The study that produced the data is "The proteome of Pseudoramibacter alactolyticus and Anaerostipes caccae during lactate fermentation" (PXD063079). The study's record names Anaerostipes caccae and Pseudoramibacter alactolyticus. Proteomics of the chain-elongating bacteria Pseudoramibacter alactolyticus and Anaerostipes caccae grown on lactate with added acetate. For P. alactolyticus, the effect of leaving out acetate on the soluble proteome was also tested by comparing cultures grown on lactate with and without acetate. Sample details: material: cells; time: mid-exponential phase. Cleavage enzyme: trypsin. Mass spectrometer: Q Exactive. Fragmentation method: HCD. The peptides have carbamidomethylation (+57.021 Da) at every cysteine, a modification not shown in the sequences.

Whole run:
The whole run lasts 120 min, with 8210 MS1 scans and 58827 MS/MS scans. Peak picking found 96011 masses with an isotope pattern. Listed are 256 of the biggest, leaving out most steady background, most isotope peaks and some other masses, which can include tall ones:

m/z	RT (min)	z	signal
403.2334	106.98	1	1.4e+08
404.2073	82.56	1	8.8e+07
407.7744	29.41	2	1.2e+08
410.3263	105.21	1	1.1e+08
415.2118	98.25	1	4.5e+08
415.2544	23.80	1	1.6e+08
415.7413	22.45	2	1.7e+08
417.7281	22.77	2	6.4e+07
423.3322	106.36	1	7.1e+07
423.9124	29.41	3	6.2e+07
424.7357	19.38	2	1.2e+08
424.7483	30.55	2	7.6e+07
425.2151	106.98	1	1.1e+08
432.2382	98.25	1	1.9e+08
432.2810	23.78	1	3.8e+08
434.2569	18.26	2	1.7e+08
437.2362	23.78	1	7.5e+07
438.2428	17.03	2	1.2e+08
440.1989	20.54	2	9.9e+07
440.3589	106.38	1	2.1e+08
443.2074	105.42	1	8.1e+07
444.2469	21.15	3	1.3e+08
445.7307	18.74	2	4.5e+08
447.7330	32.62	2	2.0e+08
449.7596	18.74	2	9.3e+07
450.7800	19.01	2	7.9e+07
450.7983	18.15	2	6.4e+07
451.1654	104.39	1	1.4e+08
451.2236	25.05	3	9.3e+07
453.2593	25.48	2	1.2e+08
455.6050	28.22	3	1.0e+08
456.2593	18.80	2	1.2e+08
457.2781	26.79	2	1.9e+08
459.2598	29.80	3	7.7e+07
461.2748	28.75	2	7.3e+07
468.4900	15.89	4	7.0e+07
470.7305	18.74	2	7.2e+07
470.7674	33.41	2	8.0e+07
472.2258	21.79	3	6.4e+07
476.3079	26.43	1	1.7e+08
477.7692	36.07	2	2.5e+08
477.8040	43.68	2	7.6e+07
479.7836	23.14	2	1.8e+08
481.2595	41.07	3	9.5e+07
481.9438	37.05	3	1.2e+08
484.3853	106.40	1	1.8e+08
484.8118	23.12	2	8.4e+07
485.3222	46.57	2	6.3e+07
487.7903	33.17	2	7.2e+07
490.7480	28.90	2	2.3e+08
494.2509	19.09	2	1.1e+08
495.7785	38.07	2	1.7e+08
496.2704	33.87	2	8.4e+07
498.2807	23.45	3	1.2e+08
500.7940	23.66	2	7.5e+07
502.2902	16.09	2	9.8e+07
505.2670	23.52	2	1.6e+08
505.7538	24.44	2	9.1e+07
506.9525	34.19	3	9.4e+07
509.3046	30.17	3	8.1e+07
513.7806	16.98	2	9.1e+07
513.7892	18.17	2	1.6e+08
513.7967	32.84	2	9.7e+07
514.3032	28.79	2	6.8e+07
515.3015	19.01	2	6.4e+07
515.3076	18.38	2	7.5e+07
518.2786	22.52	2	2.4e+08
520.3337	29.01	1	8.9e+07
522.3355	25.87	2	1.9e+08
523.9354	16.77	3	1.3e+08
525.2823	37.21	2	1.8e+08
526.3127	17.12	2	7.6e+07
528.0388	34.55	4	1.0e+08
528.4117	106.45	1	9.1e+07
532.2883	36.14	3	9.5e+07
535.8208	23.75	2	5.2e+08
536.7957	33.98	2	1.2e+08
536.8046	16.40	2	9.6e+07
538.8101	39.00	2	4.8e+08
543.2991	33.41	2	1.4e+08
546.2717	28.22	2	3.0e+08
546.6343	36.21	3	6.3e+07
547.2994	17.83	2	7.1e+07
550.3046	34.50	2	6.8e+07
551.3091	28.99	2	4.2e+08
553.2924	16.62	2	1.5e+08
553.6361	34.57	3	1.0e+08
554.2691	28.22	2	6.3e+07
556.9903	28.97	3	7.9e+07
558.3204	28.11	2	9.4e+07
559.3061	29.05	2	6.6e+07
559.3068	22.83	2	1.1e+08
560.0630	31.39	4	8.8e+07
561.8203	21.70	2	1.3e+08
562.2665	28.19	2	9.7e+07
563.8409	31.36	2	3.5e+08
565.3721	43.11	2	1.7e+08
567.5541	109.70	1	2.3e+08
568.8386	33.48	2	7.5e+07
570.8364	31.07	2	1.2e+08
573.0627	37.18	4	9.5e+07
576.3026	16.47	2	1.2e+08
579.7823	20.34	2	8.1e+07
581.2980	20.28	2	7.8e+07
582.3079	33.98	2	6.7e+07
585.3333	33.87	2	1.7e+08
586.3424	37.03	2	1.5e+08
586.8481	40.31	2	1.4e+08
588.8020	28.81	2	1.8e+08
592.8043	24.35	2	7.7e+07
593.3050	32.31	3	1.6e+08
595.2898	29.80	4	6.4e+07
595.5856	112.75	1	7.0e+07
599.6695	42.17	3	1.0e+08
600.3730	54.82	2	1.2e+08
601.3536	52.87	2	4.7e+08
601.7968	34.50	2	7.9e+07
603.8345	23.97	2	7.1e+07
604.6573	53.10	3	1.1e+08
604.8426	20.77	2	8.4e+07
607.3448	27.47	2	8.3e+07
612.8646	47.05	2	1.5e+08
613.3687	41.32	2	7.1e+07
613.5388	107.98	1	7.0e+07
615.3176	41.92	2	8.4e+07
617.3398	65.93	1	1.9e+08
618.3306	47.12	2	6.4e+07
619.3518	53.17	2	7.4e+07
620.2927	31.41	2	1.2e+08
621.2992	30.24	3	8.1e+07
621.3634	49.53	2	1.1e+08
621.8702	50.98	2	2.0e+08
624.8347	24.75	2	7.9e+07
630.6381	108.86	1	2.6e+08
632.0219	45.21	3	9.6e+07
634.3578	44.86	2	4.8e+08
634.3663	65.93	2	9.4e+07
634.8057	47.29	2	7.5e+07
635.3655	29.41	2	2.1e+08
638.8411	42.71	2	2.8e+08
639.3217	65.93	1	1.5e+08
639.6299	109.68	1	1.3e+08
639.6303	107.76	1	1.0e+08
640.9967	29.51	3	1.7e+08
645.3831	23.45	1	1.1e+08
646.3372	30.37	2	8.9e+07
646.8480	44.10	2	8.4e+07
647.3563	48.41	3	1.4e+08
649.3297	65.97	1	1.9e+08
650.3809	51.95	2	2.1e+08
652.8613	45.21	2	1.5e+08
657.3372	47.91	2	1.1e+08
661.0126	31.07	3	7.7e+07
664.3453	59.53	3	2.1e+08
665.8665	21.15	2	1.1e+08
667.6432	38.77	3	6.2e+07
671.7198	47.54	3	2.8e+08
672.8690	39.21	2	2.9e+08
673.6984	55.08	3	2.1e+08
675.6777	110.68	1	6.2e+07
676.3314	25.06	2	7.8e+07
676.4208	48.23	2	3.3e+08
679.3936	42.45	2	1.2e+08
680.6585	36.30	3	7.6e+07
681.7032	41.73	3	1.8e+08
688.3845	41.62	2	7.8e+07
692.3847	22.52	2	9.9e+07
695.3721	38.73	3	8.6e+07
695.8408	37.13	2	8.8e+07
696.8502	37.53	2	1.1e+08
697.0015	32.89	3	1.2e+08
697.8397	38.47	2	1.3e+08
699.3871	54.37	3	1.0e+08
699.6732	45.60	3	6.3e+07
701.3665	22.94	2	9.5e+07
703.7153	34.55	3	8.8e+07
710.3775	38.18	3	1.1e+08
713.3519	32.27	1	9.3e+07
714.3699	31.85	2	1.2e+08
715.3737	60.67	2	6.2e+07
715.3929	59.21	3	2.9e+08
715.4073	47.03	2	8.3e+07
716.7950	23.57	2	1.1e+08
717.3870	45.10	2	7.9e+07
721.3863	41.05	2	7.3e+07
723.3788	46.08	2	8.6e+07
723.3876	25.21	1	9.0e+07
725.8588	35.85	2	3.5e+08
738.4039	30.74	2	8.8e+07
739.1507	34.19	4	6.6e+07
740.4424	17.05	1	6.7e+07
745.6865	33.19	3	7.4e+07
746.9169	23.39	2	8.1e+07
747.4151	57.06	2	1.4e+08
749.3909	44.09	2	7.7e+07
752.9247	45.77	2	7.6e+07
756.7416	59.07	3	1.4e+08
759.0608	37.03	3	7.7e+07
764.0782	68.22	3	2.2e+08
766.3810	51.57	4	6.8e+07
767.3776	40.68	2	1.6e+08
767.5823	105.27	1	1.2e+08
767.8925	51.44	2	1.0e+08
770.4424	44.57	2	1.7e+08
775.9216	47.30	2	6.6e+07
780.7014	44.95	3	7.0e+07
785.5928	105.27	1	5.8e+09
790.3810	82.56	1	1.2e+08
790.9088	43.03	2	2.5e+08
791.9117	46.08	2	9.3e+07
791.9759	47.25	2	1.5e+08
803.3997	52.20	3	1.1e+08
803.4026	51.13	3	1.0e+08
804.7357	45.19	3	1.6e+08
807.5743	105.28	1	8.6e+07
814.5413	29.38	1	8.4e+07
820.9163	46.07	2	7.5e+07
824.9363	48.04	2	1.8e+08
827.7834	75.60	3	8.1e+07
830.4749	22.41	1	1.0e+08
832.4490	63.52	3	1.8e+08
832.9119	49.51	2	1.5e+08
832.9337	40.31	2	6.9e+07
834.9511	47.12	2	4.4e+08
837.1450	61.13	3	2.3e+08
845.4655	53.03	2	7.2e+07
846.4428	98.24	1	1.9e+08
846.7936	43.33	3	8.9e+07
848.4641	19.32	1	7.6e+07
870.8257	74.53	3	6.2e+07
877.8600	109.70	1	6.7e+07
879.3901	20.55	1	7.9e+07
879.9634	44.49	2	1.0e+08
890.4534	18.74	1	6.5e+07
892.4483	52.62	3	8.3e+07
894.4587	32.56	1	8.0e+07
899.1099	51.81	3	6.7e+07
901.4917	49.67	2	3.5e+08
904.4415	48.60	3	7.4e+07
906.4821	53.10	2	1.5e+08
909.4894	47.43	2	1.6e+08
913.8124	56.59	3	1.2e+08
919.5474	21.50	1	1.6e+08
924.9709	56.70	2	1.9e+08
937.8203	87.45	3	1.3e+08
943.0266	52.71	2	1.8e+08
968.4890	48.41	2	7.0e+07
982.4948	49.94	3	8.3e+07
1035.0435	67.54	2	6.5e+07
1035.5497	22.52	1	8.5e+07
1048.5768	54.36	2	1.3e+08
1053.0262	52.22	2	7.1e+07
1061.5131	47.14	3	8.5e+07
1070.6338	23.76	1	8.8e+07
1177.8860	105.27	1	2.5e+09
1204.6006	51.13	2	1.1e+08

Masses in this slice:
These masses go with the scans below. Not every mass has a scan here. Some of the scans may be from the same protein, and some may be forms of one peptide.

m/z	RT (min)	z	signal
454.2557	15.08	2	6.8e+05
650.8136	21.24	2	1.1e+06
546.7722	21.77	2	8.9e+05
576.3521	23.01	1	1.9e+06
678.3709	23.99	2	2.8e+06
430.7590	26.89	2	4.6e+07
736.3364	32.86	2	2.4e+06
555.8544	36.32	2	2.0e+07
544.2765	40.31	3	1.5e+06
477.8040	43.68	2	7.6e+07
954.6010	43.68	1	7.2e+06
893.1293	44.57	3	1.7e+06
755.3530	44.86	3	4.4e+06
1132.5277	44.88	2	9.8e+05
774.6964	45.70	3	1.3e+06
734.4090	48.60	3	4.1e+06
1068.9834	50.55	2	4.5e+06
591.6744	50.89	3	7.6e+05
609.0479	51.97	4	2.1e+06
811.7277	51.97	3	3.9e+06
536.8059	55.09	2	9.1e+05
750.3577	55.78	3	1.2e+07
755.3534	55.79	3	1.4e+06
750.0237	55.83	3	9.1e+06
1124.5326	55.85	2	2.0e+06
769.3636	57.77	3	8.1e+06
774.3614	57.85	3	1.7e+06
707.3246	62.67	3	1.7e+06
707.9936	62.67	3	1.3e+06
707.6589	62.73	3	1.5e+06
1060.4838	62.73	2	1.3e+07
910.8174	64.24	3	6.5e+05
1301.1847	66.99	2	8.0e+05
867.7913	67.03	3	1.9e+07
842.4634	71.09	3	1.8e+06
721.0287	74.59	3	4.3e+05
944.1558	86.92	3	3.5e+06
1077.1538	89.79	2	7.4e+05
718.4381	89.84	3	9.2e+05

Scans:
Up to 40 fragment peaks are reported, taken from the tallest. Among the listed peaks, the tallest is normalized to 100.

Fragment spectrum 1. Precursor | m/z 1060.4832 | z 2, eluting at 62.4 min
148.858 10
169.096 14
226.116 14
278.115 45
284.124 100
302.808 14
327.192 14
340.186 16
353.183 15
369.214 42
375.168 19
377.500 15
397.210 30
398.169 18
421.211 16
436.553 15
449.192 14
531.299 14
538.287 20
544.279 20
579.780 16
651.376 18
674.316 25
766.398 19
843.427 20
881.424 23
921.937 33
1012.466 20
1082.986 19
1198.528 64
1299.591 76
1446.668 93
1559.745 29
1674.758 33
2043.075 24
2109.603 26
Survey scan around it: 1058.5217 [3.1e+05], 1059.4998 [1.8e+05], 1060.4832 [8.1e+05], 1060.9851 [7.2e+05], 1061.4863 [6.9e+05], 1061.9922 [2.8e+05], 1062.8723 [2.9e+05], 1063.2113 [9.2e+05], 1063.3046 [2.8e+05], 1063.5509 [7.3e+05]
Annotation: y4 = 538.287; y5 +L = 651.376; y6 +D = 766.398; y7 +D = 881.424; y8 +M = 1012.466; y10 +GE = 1198.528; y11 +T = 1299.591; y12 +F = 1446.668; y13 +I = 1559.745; y14 +D = 1674.758; y16++ +PA = 921.937; b2 +YN = 278.115; b3 +P = 375.168; b6 +ADI = 674.316; y3-H2O = 421.211; int. PA = 169.096; int. PAD = 284.124; int. PADI = 397.210; int. NPAD = 398.169; int. PADIF = 544.279
Interpretation: YNPADIFTGEMDDLVEYK [confident, 99%]

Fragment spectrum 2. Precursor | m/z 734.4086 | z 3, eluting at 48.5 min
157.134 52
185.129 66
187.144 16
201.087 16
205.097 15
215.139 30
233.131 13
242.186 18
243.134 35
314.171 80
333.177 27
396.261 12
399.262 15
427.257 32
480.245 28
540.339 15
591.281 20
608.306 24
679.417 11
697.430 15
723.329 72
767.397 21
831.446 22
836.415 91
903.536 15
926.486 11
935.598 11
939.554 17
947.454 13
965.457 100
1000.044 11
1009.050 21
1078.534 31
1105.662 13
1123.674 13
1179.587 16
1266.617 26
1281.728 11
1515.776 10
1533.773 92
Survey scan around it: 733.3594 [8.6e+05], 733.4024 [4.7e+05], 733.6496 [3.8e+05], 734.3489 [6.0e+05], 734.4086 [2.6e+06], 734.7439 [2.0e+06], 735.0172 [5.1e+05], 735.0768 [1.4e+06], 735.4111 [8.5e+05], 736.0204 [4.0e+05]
Annotation: y3 +GEK = 333.177; y4 +F = 480.245; y5 +Q = 608.306; y6 +D = 723.329; y7 +I = 836.415; y8 +E = 965.457; y9 +L = 1078.534; y10 +T = 1179.587; y11 +S = 1266.617; y14 +PGI = 1533.773; y14++ = 767.397; y15++ +K = 831.446; y18++ +EII = 1009.050; b2 +LA = 185.129; b3 +E = 314.171; b4 +I = 427.257; b5 +I = 540.339; b9 = 935.598; b11 +ST = 1123.674; y5-NH3 = 591.281; y8-H2O = 947.454; y14-H2O = 1515.776; y18-H2O++ = 1000.044; b11-H2O = 1105.662; a2 = 157.134; a4 = 399.262; int. TL-CO = 187.144; int. AE = 201.087; int. FG = 205.097; int. TL = 215.139; int. IK = 242.186; int. EI = 243.134; int. IKPG = 396.261
Interpretation: LAEIIKPGISTLEIDQFGEK [confident, 99%]

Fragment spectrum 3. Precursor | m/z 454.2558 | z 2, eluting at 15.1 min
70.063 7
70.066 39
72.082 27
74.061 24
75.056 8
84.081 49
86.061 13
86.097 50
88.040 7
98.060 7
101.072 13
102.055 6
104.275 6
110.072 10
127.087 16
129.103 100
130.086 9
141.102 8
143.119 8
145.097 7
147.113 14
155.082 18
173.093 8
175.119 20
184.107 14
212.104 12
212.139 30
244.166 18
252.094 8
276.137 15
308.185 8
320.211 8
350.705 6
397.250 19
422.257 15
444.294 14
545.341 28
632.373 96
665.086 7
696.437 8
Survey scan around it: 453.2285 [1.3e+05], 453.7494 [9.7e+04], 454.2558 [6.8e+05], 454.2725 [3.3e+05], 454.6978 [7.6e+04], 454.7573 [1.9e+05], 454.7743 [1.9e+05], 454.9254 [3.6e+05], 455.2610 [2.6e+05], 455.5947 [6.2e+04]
Annotation: y1 +R = 175.119; y4 +GIV = 444.294; y5 +T = 545.341; y6 +S = 632.373; b2 +M[Oxidation]K = 276.137; b2-CH4SO = 212.139; precursor-CH4SO++ = 422.257; imm V = 72.082; imm T = 74.061; imm K-NH3 = 84.081; imm L/I = 86.097
Interpretation: M[Oxidation]KSTGIVR [confident, 99%]

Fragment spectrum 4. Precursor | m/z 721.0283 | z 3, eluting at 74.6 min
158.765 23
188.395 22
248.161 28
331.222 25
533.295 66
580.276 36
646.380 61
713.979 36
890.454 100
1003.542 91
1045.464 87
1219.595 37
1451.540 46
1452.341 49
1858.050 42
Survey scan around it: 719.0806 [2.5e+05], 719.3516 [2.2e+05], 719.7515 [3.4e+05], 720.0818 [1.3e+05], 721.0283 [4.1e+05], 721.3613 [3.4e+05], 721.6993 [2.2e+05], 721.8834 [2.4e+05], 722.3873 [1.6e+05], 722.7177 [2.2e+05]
Annotation: y2 +TK = 248.161; y5 +GDL = 533.295; y6 +L = 646.380; y8 +DE = 890.454; y9 +I = 1003.542; b9 = 1045.464
Interpretation: GYEHTTIQDIIDELGDLTK [fairly confident, 90%]

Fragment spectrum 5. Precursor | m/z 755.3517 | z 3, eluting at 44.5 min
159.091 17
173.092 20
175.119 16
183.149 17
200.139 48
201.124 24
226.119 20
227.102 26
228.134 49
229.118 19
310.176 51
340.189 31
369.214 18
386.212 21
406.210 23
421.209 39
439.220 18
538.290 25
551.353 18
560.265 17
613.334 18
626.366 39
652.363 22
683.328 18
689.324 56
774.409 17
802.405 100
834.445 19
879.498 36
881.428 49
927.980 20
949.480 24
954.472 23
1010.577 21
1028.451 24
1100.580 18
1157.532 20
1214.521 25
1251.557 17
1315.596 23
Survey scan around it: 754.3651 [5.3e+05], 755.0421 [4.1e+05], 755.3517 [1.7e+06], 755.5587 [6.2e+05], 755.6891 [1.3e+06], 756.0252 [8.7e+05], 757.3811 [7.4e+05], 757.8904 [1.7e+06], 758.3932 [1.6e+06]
Annotation: y2 +YK = 310.176; y3 +E = 439.220; y4 +V = 538.290; y7 +DDL = 881.428; y8 +M[Oxidation] = 1028.451; y10 +GE = 1214.521; y11 +T = 1315.596; b3 +KYN = 406.210; b6 +PAD = 689.324; b7 +I = 802.405; b8 +F = 949.480; y3-H2O = 421.209; int. DI-CO = 201.124; int. DI = 229.118
Interpretation: KYNPADIFTGEM[Oxidation]DDLVEYK [confident, 99%]

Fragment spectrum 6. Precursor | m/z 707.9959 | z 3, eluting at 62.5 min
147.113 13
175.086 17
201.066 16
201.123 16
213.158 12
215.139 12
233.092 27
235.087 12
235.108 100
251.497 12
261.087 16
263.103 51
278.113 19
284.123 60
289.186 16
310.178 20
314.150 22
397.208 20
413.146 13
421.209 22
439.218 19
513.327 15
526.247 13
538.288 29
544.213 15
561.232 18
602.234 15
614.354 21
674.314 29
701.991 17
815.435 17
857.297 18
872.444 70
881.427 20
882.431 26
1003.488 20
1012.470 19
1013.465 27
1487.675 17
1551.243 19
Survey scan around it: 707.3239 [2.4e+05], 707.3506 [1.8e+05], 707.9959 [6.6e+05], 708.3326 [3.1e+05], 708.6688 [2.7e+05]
Annotation: y1 +K = 147.113; y2 +Y = 310.178; y3 +E = 439.218; y4 +V = 538.288; y7 +DDL = 881.427; y8 +M = 1012.470; b2 +YN = 278.113; b5 +PAD = 561.232; b6 +I = 674.314; y3-H2O = 421.209; b2-NH3 = 261.087; b5-NH3 = 544.213; int. PAD = 284.123; int. PADI = 397.208; y7 13C = 882.431; y8 13C = 1013.465
Interpretation: YNPADIFTGEMDDLVEYK via the M+2 peak [confident, 99%]

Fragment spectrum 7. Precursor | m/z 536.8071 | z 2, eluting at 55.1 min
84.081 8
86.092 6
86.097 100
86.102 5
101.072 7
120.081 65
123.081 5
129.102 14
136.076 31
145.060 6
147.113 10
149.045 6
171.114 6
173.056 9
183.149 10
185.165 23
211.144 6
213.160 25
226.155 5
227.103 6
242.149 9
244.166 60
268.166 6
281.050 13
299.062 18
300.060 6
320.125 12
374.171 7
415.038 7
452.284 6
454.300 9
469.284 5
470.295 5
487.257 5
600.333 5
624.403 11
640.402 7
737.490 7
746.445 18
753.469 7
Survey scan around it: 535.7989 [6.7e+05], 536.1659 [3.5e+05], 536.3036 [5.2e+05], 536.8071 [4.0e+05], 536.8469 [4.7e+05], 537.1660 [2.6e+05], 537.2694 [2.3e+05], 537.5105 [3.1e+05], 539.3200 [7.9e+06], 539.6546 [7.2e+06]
Annotation: y1 +K = 147.113; y2 +P = 244.166; b4 = 470.295; y1-H2O = 129.102; y2-H2O = 226.155; b4-H2O = 452.284; imm K-NH3 = 84.081; imm L/I = 86.097
Interpretation: DLIKLMDPK [tentative, 50%]; else none of these [tentative, 50%]

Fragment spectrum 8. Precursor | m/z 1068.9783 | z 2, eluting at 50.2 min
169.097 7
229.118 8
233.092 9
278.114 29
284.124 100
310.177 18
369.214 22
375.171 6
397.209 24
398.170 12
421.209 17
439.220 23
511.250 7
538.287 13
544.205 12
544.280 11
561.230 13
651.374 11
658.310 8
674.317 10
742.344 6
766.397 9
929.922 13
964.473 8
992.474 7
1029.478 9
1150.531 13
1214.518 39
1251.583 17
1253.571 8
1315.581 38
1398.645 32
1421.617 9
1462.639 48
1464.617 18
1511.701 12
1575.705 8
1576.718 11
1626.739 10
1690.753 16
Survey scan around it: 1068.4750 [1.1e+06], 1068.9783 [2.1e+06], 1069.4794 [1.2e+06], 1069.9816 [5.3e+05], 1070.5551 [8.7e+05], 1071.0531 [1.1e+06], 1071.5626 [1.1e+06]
Annotation: y2 +YK = 310.177; y3 +E = 439.220; y4 +V = 538.287; y5 +L = 651.374; y6 +D = 766.397; y10 = 1214.518; y11 +T = 1315.581; y12 +F = 1462.639; y13 +I = 1575.705; y14 +D = 1690.753; y16++ +PA = 929.922; b2 +YN = 278.114; b3 +P = 375.171; b5 +AD = 561.230; b6 +I = 674.317; y3-H2O = 421.209; y10-CH4SO = 1150.531; y11-CH4SO = 1251.583; y12-CH4SO = 1398.645; b5-NH3 = 544.205; int. PA = 169.097; int. DI = 229.118; int. PAD = 284.124; int. PADI = 397.209; int. NPAD = 398.170; int. PADIF = 544.280; y13 13C = 1576.718
Interpretation: YNPADIFTGEM[Oxidation]DDLVEYK via the M+1 peak [confident, 99%]

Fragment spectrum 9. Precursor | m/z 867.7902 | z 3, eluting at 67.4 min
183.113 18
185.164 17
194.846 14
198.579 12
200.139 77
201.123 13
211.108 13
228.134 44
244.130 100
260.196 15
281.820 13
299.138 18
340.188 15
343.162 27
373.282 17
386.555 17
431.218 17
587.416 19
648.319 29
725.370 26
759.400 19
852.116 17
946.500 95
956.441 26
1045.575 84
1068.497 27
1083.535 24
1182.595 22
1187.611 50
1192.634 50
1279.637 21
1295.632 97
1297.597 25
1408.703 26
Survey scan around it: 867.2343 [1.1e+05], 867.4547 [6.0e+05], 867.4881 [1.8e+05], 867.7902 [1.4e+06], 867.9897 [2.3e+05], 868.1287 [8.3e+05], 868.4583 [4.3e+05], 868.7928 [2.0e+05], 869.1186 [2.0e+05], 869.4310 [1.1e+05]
Annotation: y2 +LK = 260.196; y3 +I = 373.282; y5 +TI = 587.416; y8 +DED = 946.500; y9 +V = 1045.575; y10 +F = 1192.634; b2 +NL = 228.134; b3 +D = 343.162; b8 = 956.441; b11 +PLE = 1295.632; b11++ = 648.319; b12 +I = 1408.703; b2-NH3 = 211.108; a2 = 200.139; int. PLE = 340.188
Interpretation: NLDVNERDPLEIFVDEDTIILK via the M+1 peak [fairly confident, 90%]

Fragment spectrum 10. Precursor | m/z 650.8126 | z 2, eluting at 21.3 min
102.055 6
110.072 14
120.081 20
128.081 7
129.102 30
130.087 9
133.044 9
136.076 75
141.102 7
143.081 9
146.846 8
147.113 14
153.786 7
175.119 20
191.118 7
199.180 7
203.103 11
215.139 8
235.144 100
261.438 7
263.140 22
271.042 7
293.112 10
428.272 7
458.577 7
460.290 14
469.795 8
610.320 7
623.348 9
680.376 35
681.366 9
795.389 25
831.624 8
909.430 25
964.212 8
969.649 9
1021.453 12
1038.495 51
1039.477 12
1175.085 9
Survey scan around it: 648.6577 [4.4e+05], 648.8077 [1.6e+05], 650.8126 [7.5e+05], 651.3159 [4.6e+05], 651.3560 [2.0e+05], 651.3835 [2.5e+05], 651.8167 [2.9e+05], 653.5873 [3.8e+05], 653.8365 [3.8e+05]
Annotation: y1 +R = 175.119; y4 +SVV = 460.290; y5 +Y = 623.348; y6 +G = 680.376; y7 +N[Deamidated] = 795.389; y8 +N = 909.430; y9 +E = 1038.495; b2 +YV = 263.140; y9-NH3 = 1021.453; a2 = 235.144; imm E = 102.055; imm Y = 136.076
Interpretation: YVENN[Deamidated]GYSVVR [confident, 98%]

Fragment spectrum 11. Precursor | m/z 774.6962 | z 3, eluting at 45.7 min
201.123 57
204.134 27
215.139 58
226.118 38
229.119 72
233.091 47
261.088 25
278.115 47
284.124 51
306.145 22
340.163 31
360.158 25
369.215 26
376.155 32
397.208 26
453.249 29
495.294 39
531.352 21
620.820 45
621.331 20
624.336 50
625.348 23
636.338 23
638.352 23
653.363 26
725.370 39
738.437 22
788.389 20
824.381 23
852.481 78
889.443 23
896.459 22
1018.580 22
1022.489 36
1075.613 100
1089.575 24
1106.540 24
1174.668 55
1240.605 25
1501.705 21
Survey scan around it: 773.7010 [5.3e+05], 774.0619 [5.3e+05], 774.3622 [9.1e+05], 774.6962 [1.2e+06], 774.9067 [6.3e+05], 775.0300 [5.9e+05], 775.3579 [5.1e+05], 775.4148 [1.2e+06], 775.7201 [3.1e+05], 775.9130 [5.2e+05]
Annotation: y2 +GK = 204.134; y4 +YK = 495.294; y5 +E = 624.336; y14++ = 824.381; y18++ = 1022.489; b2 +YN = 278.115; b2-NH3 = 261.088
Interpretation: YNPADIFTGEM[Oxidation]DDLVEYKGK via the M+1 peak [fairly confident, 90%]

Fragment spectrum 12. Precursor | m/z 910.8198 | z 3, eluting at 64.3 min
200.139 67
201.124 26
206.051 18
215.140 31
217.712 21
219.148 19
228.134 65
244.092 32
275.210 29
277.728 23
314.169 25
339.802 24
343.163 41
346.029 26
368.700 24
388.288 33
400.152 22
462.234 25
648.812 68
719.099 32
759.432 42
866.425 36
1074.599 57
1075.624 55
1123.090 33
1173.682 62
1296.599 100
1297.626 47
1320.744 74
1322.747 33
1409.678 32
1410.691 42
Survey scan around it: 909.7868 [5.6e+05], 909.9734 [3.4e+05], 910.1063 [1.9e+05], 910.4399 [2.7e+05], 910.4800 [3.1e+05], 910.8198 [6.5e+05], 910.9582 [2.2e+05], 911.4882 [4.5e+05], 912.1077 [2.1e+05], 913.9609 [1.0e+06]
Annotation: y2 +KK = 275.210; y3 +L = 388.288; y9 = 1074.599; y10 +V = 1173.682; y11 +F = 1320.744; b2 +NL = 228.134; b3 +D = 343.163; b11 = 1296.599; b11++ = 648.812; b12 +I = 1409.678; a2 = 200.139; int. TI = 215.140; b12 13C = 1410.691
Interpretation: NLDVN[Deamidated]ERDPLEIFVDEDTIILKK via the M+1 peak [fairly confident, 90%]

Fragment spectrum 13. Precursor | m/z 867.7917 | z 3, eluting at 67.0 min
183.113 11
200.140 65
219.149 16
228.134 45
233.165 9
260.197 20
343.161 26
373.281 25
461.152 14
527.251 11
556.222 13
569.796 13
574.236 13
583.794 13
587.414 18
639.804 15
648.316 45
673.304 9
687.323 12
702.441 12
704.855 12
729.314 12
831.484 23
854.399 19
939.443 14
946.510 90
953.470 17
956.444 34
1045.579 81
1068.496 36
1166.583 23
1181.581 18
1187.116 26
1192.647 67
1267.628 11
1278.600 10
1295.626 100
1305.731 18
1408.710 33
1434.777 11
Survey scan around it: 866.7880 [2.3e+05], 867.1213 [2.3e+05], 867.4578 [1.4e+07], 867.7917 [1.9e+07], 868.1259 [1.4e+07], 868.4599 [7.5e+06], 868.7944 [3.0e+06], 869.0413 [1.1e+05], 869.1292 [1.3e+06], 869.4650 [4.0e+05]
Annotation: y2 +LK = 260.197; y3 +I = 373.281; y5 +TI = 587.414; y6 +D = 702.441; y7 +E = 831.484; y8 +D = 946.510; y9 +V = 1045.579; y10 +F = 1192.647; y11 +I = 1305.731; y12 +E = 1434.777; y20++ = 1187.116; b2 +NL = 228.134; b3 +D = 343.161; b8 = 956.444; b9++ +P = 527.251; b10 +L = 1166.583; b10++ = 583.794; b11 +E = 1295.626; b11++ = 648.316; b12 +I = 1408.710; b12++ = 704.855; b11-NH3 = 1278.600; b11-NH3++ = 639.804; a2 = 200.140; a11 = 1267.628; int. DEDT = 461.152
Interpretation: NLDVNERDPLEIFVDEDTIILK via the M+1 peak [confident, 99%]

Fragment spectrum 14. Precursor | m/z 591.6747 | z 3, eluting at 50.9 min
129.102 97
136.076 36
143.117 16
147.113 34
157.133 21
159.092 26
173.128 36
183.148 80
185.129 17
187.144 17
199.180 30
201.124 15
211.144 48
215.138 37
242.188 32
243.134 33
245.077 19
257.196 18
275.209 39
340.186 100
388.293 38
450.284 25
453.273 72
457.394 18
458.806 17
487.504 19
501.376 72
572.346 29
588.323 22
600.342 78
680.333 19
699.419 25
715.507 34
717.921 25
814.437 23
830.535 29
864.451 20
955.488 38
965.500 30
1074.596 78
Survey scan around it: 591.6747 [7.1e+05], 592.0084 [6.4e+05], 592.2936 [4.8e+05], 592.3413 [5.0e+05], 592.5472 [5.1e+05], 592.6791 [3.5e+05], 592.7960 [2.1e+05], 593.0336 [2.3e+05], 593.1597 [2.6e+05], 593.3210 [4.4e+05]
Annotation: y1 +K = 147.113; y2 +K = 275.209; y3 +L = 388.293; y4 +I = 501.376; y6 +TI = 715.507; y7 +D = 830.535; y9 +DE = 1074.596; b2 +PL = 211.144; b3 +E = 340.186; b4 +I = 453.273; b5 +F = 600.342; b6 +V = 699.419; b7 +D = 814.437; y1-H2O = 129.102; y2-H2O = 257.196; a2 = 183.148; a5 = 572.346; int. TI-CO = 187.144; int. TI = 215.138; int. LK = 242.188; int. LE = 243.134; int. DE = 245.077
Interpretation: PLEIFVDEDTIILKK [confident, 98%]

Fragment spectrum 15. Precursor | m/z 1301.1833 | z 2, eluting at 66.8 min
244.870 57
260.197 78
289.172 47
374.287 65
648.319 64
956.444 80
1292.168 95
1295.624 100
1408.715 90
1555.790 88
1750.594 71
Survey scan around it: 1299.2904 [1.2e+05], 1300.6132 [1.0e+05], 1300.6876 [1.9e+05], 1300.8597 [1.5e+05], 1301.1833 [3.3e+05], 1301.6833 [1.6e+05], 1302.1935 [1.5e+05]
Annotation: y2 +LK = 260.197; b8 = 956.444; b11 +PLE = 1295.624; b11++ = 648.319; b12 +I = 1408.715; b13 +F = 1555.790; precursor-NH3++ = 1292.168
Interpretation: NLDVNERDPLEIFVDEDTIILK via the M+1 peak [tentative, 60%]; else none of these [tentative, 40%]

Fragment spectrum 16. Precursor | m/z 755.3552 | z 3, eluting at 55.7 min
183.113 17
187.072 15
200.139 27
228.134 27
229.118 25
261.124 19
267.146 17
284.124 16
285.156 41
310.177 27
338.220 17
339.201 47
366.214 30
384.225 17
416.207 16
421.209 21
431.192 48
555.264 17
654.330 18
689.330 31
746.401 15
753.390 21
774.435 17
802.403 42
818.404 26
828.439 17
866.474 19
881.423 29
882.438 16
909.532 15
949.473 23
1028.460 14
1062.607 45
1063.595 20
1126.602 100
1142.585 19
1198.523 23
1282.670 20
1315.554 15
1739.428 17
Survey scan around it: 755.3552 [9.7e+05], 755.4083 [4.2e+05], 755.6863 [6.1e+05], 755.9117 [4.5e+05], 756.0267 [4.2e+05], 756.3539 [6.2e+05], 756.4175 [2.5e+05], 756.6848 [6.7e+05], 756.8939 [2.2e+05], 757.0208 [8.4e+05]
Same precursor as scan 5, but 11 min later. The peaks in common include that scan's b6, b7, b8, y2, y7 and y8.
Annotation: y2 +YK = 310.177; y7 = 881.423; y8 +M[Oxidation] = 1028.460; y11 +TGE = 1315.554; b6 = 689.330; b7 +I = 802.403; b8 +F = 949.473; y3-H2O = 421.209; int. PAD = 284.124
Interpretation: KYNPADIFTGEM[Oxidation]DDLVEYK [fairly confident, 90%]

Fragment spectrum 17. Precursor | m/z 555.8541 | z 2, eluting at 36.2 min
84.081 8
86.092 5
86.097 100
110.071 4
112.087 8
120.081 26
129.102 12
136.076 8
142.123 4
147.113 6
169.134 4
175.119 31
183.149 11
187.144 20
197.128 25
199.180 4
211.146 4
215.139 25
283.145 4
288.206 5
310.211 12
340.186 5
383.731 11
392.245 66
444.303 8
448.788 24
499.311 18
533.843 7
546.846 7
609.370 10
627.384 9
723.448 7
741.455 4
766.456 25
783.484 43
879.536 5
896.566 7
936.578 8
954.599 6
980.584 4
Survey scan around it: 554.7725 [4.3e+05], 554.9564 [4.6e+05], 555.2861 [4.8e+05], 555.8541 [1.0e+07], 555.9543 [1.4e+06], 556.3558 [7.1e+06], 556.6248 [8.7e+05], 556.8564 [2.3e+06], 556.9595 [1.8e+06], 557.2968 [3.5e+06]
Annotation: y1 +R = 175.119; y3 +LR = 444.303; y6 +PIE = 783.484; y6++ = 392.245; y7 +L = 896.566; y7++ = 448.788; y8++ +T = 499.311; b2 +IT = 215.139; y6-NH3 = 766.456; y6-NH3++ = 383.731; y7-NH3 = 879.536; y8-NH3 = 980.584; b2-H2O = 197.128; b3-H2O = 310.211; a2 = 187.144; precursor-H2O++ = 546.846; int. LP-CO = 183.149; int. LP = 211.146; int. PIE = 340.186; int. PIELR = 609.370; imm L/I = 86.097; imm R-NH3 = 112.087
Interpretation: ITLPIELRR [confident, 99%]

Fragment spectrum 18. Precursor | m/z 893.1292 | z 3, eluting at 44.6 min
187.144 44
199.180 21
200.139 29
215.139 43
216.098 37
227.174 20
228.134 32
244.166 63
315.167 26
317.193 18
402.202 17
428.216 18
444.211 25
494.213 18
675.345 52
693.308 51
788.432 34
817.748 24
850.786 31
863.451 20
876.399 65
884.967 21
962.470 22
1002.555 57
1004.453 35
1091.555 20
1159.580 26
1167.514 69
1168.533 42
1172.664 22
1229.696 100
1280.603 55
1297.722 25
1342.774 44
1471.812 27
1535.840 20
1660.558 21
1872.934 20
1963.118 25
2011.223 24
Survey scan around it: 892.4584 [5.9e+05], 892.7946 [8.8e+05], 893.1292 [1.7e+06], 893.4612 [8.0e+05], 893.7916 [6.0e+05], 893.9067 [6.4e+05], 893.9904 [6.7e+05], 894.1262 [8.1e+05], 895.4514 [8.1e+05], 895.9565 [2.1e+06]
Annotation: y3 +AAR = 317.193; y8 = 876.399; y9 +Q = 1004.453; y10 +Y = 1167.514; y11 +I = 1280.603; b2 +IL = 227.174; y9-NH3++ = 494.213; a2 = 199.180; int. AGV = 228.134
Interpretation: ILKDGDIVSLDAGVIYQGYHSDAAR via the M+1 peak [fairly confident, 90%]

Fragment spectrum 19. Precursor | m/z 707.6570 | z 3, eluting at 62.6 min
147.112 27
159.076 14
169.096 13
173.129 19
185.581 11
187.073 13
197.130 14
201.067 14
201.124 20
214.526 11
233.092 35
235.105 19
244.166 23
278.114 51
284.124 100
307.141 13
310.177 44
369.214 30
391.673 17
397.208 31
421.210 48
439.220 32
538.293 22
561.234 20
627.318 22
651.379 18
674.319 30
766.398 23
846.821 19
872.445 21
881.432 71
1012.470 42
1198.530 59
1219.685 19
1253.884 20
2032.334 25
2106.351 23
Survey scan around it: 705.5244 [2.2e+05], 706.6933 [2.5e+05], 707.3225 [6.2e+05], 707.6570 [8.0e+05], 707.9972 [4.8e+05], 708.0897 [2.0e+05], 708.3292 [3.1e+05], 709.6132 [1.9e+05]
Annotation: y1 +K = 147.112; y2 +Y = 310.177; y3 +E = 439.220; y4 +V = 538.293; y5 +L = 651.379; y6 +D = 766.398; y7 +D = 881.432; y8 +M = 1012.470; y10 +GE = 1198.530; b2 +YN = 278.114; b5 +PAD = 561.234; b6 +I = 674.319; y3-H2O = 421.210; int. TG = 159.076; int. PA = 169.096; int. AD = 187.073; int. PAD = 284.124; int. PADI = 397.208
Interpretation: YNPADIFTGEMDDLVEYK via the M+1 peak [confident, 99%]

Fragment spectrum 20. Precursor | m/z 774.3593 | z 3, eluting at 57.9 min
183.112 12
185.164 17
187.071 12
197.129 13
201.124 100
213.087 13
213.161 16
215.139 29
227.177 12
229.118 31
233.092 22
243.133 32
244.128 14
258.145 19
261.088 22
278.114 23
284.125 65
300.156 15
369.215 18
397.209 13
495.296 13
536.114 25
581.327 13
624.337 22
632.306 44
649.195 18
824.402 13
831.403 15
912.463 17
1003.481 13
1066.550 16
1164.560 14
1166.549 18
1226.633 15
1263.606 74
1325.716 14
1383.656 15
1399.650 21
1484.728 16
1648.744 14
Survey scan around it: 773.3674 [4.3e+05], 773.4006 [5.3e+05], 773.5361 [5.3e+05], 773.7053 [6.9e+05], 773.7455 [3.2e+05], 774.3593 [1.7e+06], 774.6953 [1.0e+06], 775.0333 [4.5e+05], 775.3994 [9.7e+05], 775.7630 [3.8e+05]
Annotation: y4 = 495.296; y5 +E = 624.337; y9 = 1066.550; y12 +GEM[Oxidation] = 1399.650; b2 +YN = 278.114; b2-NH3 = 261.088
Interpretation: YNPADIFTGEM[Oxidation]DDLVEYKGK [fairly confident, 90%]

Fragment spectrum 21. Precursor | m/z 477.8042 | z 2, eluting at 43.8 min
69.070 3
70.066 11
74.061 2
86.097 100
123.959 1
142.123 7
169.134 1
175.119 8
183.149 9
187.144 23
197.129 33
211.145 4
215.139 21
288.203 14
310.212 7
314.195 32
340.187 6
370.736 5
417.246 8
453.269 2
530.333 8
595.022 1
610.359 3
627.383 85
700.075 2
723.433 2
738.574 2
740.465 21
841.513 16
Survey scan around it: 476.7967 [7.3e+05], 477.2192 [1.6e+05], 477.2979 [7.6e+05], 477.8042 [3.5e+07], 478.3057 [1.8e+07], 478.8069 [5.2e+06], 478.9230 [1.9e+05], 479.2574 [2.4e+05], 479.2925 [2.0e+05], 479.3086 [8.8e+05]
Against scan 17, the neutral mass is about 156.10 Da lighter. The peaks in common include scan 17's b2 and y1. Moved by the same mass, divided by the ion's charge: that scan's y3 to 288.203 (y2 here), y6 to 627.383 (y5 here), y6++ to 314.195 (y5++ here), y7 to 740.465 (y6 here), y7++ to 370.736 (y6++ here).
Annotation: y1 +R = 175.119; y2 +L = 288.203; y3 +E = 417.246; y4 +I = 530.333; y5 +P = 627.383; y5++ = 314.195; y6 +L = 740.465; y6++ = 370.736; y7 +T = 841.513; b2 +IT = 215.139; y5-NH3 = 610.359; y6-NH3 = 723.433; b2-H2O = 197.129; b3-H2O = 310.212; a2 = 187.144; int. LP-CO = 183.149; int. LP = 211.145; int. PIE = 340.187; int. LPIE = 453.269; imm P = 70.066; imm T = 74.061; imm L/I = 86.097
Interpretation: ITLPIELR [confident, 99%]

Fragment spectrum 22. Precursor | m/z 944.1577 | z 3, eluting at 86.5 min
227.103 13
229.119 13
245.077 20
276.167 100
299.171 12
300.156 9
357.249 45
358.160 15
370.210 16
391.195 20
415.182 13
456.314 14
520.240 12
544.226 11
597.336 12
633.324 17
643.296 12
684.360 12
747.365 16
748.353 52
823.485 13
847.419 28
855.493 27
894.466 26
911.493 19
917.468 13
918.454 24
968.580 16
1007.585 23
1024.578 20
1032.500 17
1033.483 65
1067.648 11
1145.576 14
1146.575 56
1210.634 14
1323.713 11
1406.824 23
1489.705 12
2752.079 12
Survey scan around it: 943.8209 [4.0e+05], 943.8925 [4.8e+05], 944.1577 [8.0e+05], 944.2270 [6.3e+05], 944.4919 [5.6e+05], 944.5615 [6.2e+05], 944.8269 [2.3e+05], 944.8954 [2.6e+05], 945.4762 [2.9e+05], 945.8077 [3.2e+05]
Annotation: no assignments
Interpretation: no confident match

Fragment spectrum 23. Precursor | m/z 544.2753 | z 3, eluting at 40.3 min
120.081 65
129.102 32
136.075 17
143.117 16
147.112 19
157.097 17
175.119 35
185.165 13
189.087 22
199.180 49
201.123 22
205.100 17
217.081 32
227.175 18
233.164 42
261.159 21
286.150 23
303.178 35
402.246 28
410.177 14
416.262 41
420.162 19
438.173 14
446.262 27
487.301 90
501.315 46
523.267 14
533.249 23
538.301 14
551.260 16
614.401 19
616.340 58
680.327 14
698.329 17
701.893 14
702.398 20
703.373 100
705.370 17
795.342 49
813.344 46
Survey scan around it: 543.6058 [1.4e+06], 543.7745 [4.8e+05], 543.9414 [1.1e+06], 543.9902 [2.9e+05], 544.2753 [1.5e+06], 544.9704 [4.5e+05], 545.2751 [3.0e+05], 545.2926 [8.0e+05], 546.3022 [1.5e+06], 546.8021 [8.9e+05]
Annotation: y1 +R = 175.119; y2 +Q = 303.178; y3 +I = 416.262; y4 +A = 487.301; y5 +E = 616.340; y6 +S = 703.373; b4 = 438.173; b5 +L = 551.260; b6 +F = 698.329; b7 +D = 813.344; y2-NH3 = 286.150; b4-H2O = 420.162; b5-H2O = 533.249; b6-H2O = 680.327; b7-H2O = 795.342; a4 = 410.177; a5 = 523.267; int. SE-CO = 189.087; int. IS = 201.123; int. SE = 217.081; int. LF-CO = 233.164; int. LF = 261.159; imm F = 120.081
Interpretation: EGNHLFDISEAIQR via the M+2 peak [confident, 99%]

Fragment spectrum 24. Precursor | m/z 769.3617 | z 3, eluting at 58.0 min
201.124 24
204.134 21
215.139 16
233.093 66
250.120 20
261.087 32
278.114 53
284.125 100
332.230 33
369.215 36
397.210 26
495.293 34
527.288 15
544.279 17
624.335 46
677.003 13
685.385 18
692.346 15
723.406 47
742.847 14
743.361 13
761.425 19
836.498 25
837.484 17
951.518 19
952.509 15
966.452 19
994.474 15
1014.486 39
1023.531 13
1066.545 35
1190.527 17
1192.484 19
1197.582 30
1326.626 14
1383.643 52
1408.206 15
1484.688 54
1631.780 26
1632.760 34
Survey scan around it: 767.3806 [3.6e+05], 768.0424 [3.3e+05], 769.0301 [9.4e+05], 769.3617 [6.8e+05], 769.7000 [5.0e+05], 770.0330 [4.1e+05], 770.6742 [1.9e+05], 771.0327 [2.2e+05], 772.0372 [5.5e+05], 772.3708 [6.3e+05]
Annotation: y2 +GK = 204.134; y3 +K = 332.230; y4 +Y = 495.293; y5 +E = 624.335; y6 +V = 723.406; y7 +L = 836.498; y8 +D = 951.518; y9 +D = 1066.545; y10 +M = 1197.582; y11 +E = 1326.626; y12 +G = 1383.643; y13 +T = 1484.688; y13++ = 742.847; y14 +F = 1631.780; y18++ = 1014.486; b2 +YN = 278.114; b2-NH3 = 261.087; a2 = 250.120; int. PAD = 284.125; int. PADI = 397.210; int. PADIF = 544.279
Interpretation: YNPADIFTGEMDDLVEYKGK via the M+1 peak [confident, 99%]

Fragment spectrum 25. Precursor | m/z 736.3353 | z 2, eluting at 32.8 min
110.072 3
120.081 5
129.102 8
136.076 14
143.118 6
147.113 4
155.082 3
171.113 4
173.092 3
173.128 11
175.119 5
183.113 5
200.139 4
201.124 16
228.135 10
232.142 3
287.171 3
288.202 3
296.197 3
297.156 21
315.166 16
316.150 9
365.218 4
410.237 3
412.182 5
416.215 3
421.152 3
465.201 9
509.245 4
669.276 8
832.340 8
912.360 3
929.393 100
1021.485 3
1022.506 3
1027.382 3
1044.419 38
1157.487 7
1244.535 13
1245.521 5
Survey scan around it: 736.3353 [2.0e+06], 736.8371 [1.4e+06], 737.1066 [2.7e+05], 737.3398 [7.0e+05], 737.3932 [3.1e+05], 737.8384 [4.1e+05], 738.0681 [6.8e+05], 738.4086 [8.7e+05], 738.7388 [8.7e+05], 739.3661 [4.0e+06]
Annotation: y1 +R = 175.119; y2 +G = 232.142; y4 +NY = 509.245; y5 +C = 669.276; y6 +Y = 832.340; y7 +P = 929.393; y7++ = 465.201; y8 +D = 1044.419; y10 +SI = 1244.535; b3 +GGI = 228.135; b4 +S = 315.166; y7-NH3 = 912.360; y8-NH3 = 1027.382; b4-H2O = 297.156; b5-H2O = 410.237; a3 = 200.139; a4 = 287.171; int. GI-CO = 143.118; int. GI = 171.113; int. IS-CO = 173.128; int. IS-H2O = 183.113; int. IS = 201.124; int. SID = 316.150; int. PYC = 421.152; imm Y = 136.076
Interpretation: GGISIDPYCNYGR [confident, 99%]

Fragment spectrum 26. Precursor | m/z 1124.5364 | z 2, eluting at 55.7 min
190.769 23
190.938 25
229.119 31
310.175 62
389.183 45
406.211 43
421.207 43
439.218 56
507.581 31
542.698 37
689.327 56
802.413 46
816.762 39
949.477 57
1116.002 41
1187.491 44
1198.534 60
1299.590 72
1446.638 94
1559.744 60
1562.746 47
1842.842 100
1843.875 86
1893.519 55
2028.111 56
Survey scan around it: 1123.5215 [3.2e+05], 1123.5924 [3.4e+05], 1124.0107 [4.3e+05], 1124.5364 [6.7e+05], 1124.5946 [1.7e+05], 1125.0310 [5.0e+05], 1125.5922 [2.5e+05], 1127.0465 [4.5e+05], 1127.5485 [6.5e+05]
Compared with scan 5, this peptide measures about 15.98 Da lighter. Recurring here: scan 5's b3, b6, b7, b8, y2 and y3. Moved by the same mass: that scan's y10 to 1198.534.
Annotation: y2 +YK = 310.175; y3 +E = 439.218; y10 = 1198.534; y11 +T = 1299.590; y12 +F = 1446.638; y13 +I = 1559.744; y16 +PAD = 1842.842; b3 +KYN = 406.211; b6 +PAD = 689.327; b7 +I = 802.413; b8 +F = 949.477; y3-H2O = 421.207; b3-NH3 = 389.183; precursor-NH3++ = 1116.002; int. DI = 229.119
Interpretation: KYNPADIFTGEMDDLVEYK [fairly confident, 90%]

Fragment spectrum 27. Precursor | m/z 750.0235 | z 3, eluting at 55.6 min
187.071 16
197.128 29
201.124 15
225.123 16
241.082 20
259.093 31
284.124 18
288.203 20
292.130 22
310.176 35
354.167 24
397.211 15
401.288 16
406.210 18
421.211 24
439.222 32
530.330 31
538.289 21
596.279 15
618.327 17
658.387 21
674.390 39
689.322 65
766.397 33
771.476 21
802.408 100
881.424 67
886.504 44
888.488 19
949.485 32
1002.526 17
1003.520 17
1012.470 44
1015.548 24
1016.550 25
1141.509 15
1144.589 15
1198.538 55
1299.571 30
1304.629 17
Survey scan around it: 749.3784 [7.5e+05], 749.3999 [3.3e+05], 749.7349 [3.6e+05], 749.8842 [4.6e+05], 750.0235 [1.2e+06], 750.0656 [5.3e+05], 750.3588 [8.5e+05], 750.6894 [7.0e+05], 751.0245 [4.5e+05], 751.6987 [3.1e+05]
Same neutral mass as scan 26, at another charge and at about the same time. Shared peaks include scan 26's b3, b6, b7, b8, y2, y3, y10 and y11.
Annotation: y2 +YK = 310.176; y3 +E = 439.222; y4 +V = 538.289; y6 +DL = 766.397; y7 +D = 881.424; y8 +M = 1012.470; y9 +E = 1141.509; y10 +G = 1198.538; y11 +T = 1299.571; b3 +KYN = 406.210; b6 +PAD = 689.322; b7 +I = 802.408; b8 +F = 949.485; y3-H2O = 421.211; int. AD = 187.071; int. PAD = 284.124; int. PADI = 397.211
Interpretation: KYNPADIFTGEMDDLVEYK [confident, 99%]

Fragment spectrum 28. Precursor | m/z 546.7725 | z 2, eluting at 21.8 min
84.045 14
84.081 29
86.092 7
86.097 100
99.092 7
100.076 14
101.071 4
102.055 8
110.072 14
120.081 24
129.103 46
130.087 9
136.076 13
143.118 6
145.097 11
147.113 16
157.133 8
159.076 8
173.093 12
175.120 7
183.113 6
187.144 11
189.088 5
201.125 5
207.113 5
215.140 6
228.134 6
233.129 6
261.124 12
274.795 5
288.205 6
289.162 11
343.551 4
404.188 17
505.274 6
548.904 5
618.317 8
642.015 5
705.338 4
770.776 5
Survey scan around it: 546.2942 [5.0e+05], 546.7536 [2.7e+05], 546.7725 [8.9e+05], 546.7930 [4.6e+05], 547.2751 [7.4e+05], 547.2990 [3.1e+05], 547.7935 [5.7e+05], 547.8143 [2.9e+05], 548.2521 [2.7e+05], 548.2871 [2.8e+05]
Annotation: no assignments
Interpretation: not identified

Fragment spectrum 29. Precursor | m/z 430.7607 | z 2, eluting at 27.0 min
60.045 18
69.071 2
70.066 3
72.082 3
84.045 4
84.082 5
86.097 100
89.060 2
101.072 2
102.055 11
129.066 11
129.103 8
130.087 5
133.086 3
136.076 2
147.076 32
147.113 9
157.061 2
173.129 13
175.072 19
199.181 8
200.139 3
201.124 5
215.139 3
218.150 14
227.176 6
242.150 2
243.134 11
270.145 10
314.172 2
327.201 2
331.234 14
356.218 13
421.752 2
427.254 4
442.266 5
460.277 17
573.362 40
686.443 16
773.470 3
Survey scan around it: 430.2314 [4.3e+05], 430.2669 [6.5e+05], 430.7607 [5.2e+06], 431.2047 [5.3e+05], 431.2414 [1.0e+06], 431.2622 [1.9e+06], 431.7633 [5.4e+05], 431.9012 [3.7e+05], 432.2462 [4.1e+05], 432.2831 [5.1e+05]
Annotation: y1 +K = 147.113; y2 +A = 218.150; y3 +L = 331.234; y4 +E = 460.277; y5 +I = 573.362; y6 +I = 686.443; b2 +SS = 175.072; y1-H2O = 129.103; y1-NH3 = 130.087; y2-H2O = 200.139; y2-NH3 = 201.124; y4-H2O = 442.266; b2-H2O = 157.061; b3-H2O = 270.145; a1 = 60.045; a2 = 147.076; precursor-H2O++ = 421.752; int. II-CO = 199.181; int. IE-CO = 215.139; int. II = 227.176; int. IE = 243.134; int. ELA = 314.172; int. IIE = 356.218; int. IELA = 427.254; imm E-H2O = 84.045; imm K-NH3 = 84.082; imm L/I = 86.097; imm E = 102.055
Interpretation: SSIIELAK [confident, 99%]

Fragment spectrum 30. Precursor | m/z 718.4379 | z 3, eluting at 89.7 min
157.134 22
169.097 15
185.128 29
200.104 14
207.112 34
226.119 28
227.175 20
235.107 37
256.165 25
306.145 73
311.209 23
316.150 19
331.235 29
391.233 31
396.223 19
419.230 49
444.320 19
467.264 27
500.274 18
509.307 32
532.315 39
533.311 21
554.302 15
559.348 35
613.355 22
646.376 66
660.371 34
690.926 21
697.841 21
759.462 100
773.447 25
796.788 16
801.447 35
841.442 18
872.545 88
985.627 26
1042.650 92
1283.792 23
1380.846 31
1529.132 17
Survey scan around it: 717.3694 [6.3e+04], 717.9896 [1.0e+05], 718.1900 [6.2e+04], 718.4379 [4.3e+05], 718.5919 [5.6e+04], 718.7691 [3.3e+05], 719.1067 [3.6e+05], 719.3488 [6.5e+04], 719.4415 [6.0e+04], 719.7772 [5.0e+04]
Annotation: y3 +ALK = 331.235; y4 +I = 444.320; y5 +D = 559.348; y6 +S = 646.376; y7 +I = 759.462; y8 +L = 872.545; y9 +I = 985.627; y10 +G = 1042.650; y13 +AGI = 1283.792; y14 +P = 1380.846; y14++ = 690.926; b2 +AY = 235.107; b3 +A = 306.145; b4 +L = 419.230; b5 +I = 532.315; b8 +LGA = 773.447; a2 = 207.112; a4 = 391.233; int. AL-CO = 157.134; int. AP = 169.097; int. AL = 185.128; int. GAP = 226.119; int. LI = 227.175; int. ISD = 316.150; int. PAGIG = 396.223; int. PAGIGI = 509.307
Interpretation: AYALILGAPAGIGILISDIALK [confident, 99%]

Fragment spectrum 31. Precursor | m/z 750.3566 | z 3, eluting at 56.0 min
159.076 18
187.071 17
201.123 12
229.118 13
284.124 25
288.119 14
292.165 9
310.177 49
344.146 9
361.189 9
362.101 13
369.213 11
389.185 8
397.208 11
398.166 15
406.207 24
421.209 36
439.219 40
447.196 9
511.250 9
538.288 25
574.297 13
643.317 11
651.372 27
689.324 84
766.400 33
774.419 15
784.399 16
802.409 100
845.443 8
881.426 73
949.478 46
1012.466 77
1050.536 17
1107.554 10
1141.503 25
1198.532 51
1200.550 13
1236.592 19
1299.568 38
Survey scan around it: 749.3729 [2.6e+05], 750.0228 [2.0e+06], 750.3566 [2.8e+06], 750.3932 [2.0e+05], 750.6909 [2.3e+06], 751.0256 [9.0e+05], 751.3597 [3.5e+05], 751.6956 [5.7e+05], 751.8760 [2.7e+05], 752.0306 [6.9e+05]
Annotation: y2 +YK = 310.177; y3 +E = 439.219; y4 +V = 538.288; y5 +L = 651.372; y6 +D = 766.400; y7 +D = 881.426; y8 +M = 1012.466; y9 +E = 1141.503; y10 +G = 1198.532; y11 +T = 1299.568; b2 +KY = 292.165; b3 +N = 406.207; b5 +PA = 574.297; b6 +D = 689.324; b7 +I = 802.409; b8 +F = 949.478; b9 +T = 1050.536; b10 +G = 1107.554; b11 +E = 1236.592; y3-H2O = 421.209; b3-NH3 = 389.185; b7-H2O = 784.399; a7 = 774.419; int. TG = 159.076; int. AD = 187.071; int. DI-CO = 201.123; int. DI = 229.118; int. PAD = 284.124; int. TGE = 288.119; int. DDL = 344.146; int. MDD = 362.101; int. PADI = 397.208; int. NPAD = 398.166
Interpretation: KYNPADIFTGEMDDLVEYK via the M+1 peak [confident, 99%]

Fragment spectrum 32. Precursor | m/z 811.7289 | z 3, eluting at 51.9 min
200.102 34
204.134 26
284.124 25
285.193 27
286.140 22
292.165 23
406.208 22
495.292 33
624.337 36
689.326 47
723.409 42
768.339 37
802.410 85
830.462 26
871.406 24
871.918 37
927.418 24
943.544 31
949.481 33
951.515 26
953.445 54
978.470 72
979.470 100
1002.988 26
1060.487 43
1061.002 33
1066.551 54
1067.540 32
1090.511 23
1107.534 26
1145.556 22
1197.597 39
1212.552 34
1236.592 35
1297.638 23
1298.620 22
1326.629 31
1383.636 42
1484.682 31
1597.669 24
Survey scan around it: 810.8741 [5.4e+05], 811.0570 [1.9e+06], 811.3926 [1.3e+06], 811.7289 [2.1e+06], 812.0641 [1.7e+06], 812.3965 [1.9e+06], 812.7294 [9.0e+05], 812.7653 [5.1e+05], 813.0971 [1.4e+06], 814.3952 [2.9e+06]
Against scan 26, this peptide measures about 185.11 Da heavier. Shared peaks include that scan's b3, b6, b7 and b8. Shifted by that mass: scan 26's y2 to 495.292 (y4 here), y3 to 624.337 (y5 here), y10 to 1383.636 (y12 here), y11 to 1484.682 (y13 here).
Annotation: y2 +GK = 204.134; y4 +YK = 495.292; y5 +E = 624.337; y6 +V = 723.409; y8 +DL = 951.515; y9 +D = 1066.551; y10 +M = 1197.597; y11 +E = 1326.629; y12 +G = 1383.636; y13 +T = 1484.682; b2 +KY = 292.165; b3 +N = 406.208; b6 +PAD = 689.326; b7 +I = 802.410; b8 +F = 949.481; b10 +TG = 1107.534; b11 +E = 1236.592; b14 +MDD = 1597.669; b10-NH3 = 1090.511; int. PAD = 284.124
Interpretation: KYNPADIFTGEMDDLVEYKGK [confident, 99%]

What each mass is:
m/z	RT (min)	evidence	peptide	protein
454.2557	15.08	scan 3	M[Oxidation]KSTGIVR	Transcriptional regulator, AbrB family (B0MFK5)
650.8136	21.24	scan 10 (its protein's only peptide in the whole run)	YVENN[Deamidated]GYSVVR	map (rests on one peptide)
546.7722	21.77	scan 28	no label	-
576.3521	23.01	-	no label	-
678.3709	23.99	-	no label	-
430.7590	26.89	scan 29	SSIIELAK	Transcriptional regulator, AbrB family (B0MFK5)
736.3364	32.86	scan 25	GGISIDPYCNYGR	queF
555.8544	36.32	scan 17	ITLPIELRR	Transcriptional regulator, AbrB family (B0MFK5)
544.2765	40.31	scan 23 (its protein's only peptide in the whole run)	EGNHLFDISEAIQR via the M+2 peak	map (rests on one peptide)
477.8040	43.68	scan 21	ITLPIELR	Transcriptional regulator, AbrB family (B0MFK5)
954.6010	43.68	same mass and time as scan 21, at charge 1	ITLPIELR	Transcriptional regulator, AbrB family (B0MFK5)
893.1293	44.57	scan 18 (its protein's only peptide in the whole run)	ILKDGDIVSLDAGVIYQGYHSDAAR via the M+1 peak	map (rests on one peptide)
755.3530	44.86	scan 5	KYNPADIFTGEM[Oxidation]DDLVEYK	Transcriptional regulator, AbrB family (B0MFK5)
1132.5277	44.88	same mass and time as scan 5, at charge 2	KYNPADIFTGEM[Oxidation]DDLVEYK	Transcriptional regulator, AbrB family (B0MFK5)
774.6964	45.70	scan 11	YNPADIFTGEM[Oxidation]DDLVEYKGK via the M+1 peak	Transcriptional regulator, AbrB family (B0MFK5)
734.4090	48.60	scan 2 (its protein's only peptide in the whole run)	LAEIIKPGISTLEIDQFGEK	map (rests on one peptide)
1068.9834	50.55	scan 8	YNPADIFTGEM[Oxidation]DDLVEYK via the M+1 peak	Transcriptional regulator, AbrB family (B0MFK5)
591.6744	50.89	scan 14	PLEIFVDEDTIILKK	Transcriptional regulator, AbrB family (B0MFK5)
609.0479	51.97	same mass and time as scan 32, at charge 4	KYNPADIFTGEMDDLVEYKGK	Transcriptional regulator, AbrB family (B0MFK5)
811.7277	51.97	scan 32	KYNPADIFTGEMDDLVEYKGK	Transcriptional regulator, AbrB family (B0MFK5)
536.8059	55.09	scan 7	DLIKLMDPK (uncertain)	queF, if the peptide is right
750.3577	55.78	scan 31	KYNPADIFTGEMDDLVEYK via the M+1 peak	Transcriptional regulator, AbrB family (B0MFK5)
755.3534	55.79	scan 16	KYNPADIFTGEM[Oxidation]DDLVEYK	Transcriptional regulator, AbrB family (B0MFK5)
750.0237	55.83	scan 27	KYNPADIFTGEMDDLVEYK	Transcriptional regulator, AbrB family (B0MFK5)
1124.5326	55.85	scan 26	KYNPADIFTGEMDDLVEYK	Transcriptional regulator, AbrB family (B0MFK5)
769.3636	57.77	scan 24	YNPADIFTGEMDDLVEYKGK via the M+1 peak	Transcriptional regulator, AbrB family (B0MFK5)
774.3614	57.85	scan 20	YNPADIFTGEM[Oxidation]DDLVEYKGK	Transcriptional regulator, AbrB family (B0MFK5)
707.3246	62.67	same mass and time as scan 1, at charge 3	YNPADIFTGEMDDLVEYK	Transcriptional regulator, AbrB family (B0MFK5)
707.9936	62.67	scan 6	YNPADIFTGEMDDLVEYK via the M+2 peak	Transcriptional regulator, AbrB family (B0MFK5)
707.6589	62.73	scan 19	YNPADIFTGEMDDLVEYK via the M+1 peak	Transcriptional regulator, AbrB family (B0MFK5)
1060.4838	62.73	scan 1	YNPADIFTGEMDDLVEYK	Transcriptional regulator, AbrB family (B0MFK5)
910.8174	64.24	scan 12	NLDVN[Deamidated]ERDPLEIFVDEDTIILKK via the M+1 peak	Transcriptional regulator, AbrB family (B0MFK5)
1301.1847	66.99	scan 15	NLDVNERDPLEIFVDEDTIILK via the M+1 peak (uncertain)	Transcriptional regulator, AbrB family (B0MFK5), if the peptide is right
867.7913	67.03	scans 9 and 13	NLDVNERDPLEIFVDEDTIILK via the M+1 peak	Transcriptional regulator, AbrB family (B0MFK5)
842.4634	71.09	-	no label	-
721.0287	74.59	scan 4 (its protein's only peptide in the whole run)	GYEHTTIQDIIDELGDLTK	Transcriptional regulator, TetR family (B0MBB2) (rests on one peptide)
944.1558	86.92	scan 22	no label	-
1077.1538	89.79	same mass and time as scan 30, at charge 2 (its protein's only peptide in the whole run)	AYALILGAPAGIGILISDIALK	BMC domain protein (E6MKE3) (rests on one peptide)
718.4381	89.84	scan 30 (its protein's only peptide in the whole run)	AYALILGAPAGIGILISDIALK	BMC domain protein (E6MKE3) (rests on one peptide)

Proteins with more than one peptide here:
- Scans 1, 3, 5, 6, 8, 9, 11, 12, 13, 14, 16, 17, 19, 20, 21, 24, 26, 27, 29, 31 and 32: 11 peptides of Transcriptional regulator, AbrB family (ANACAC_02541, B0MFK5, Anaerostipes caccae). These scans cover residues 1-8, 16-67 and 72-79 of its 87 residues. Scan 15 may belong here too.
- Scans 2, 10, 18 and 23: 4 peptides of Methionine aminopeptidase (map, B0MGV9, Anaerostipes caccae). These scans cover residues 28-47, 86-110 and 141-165 of its 251 residues.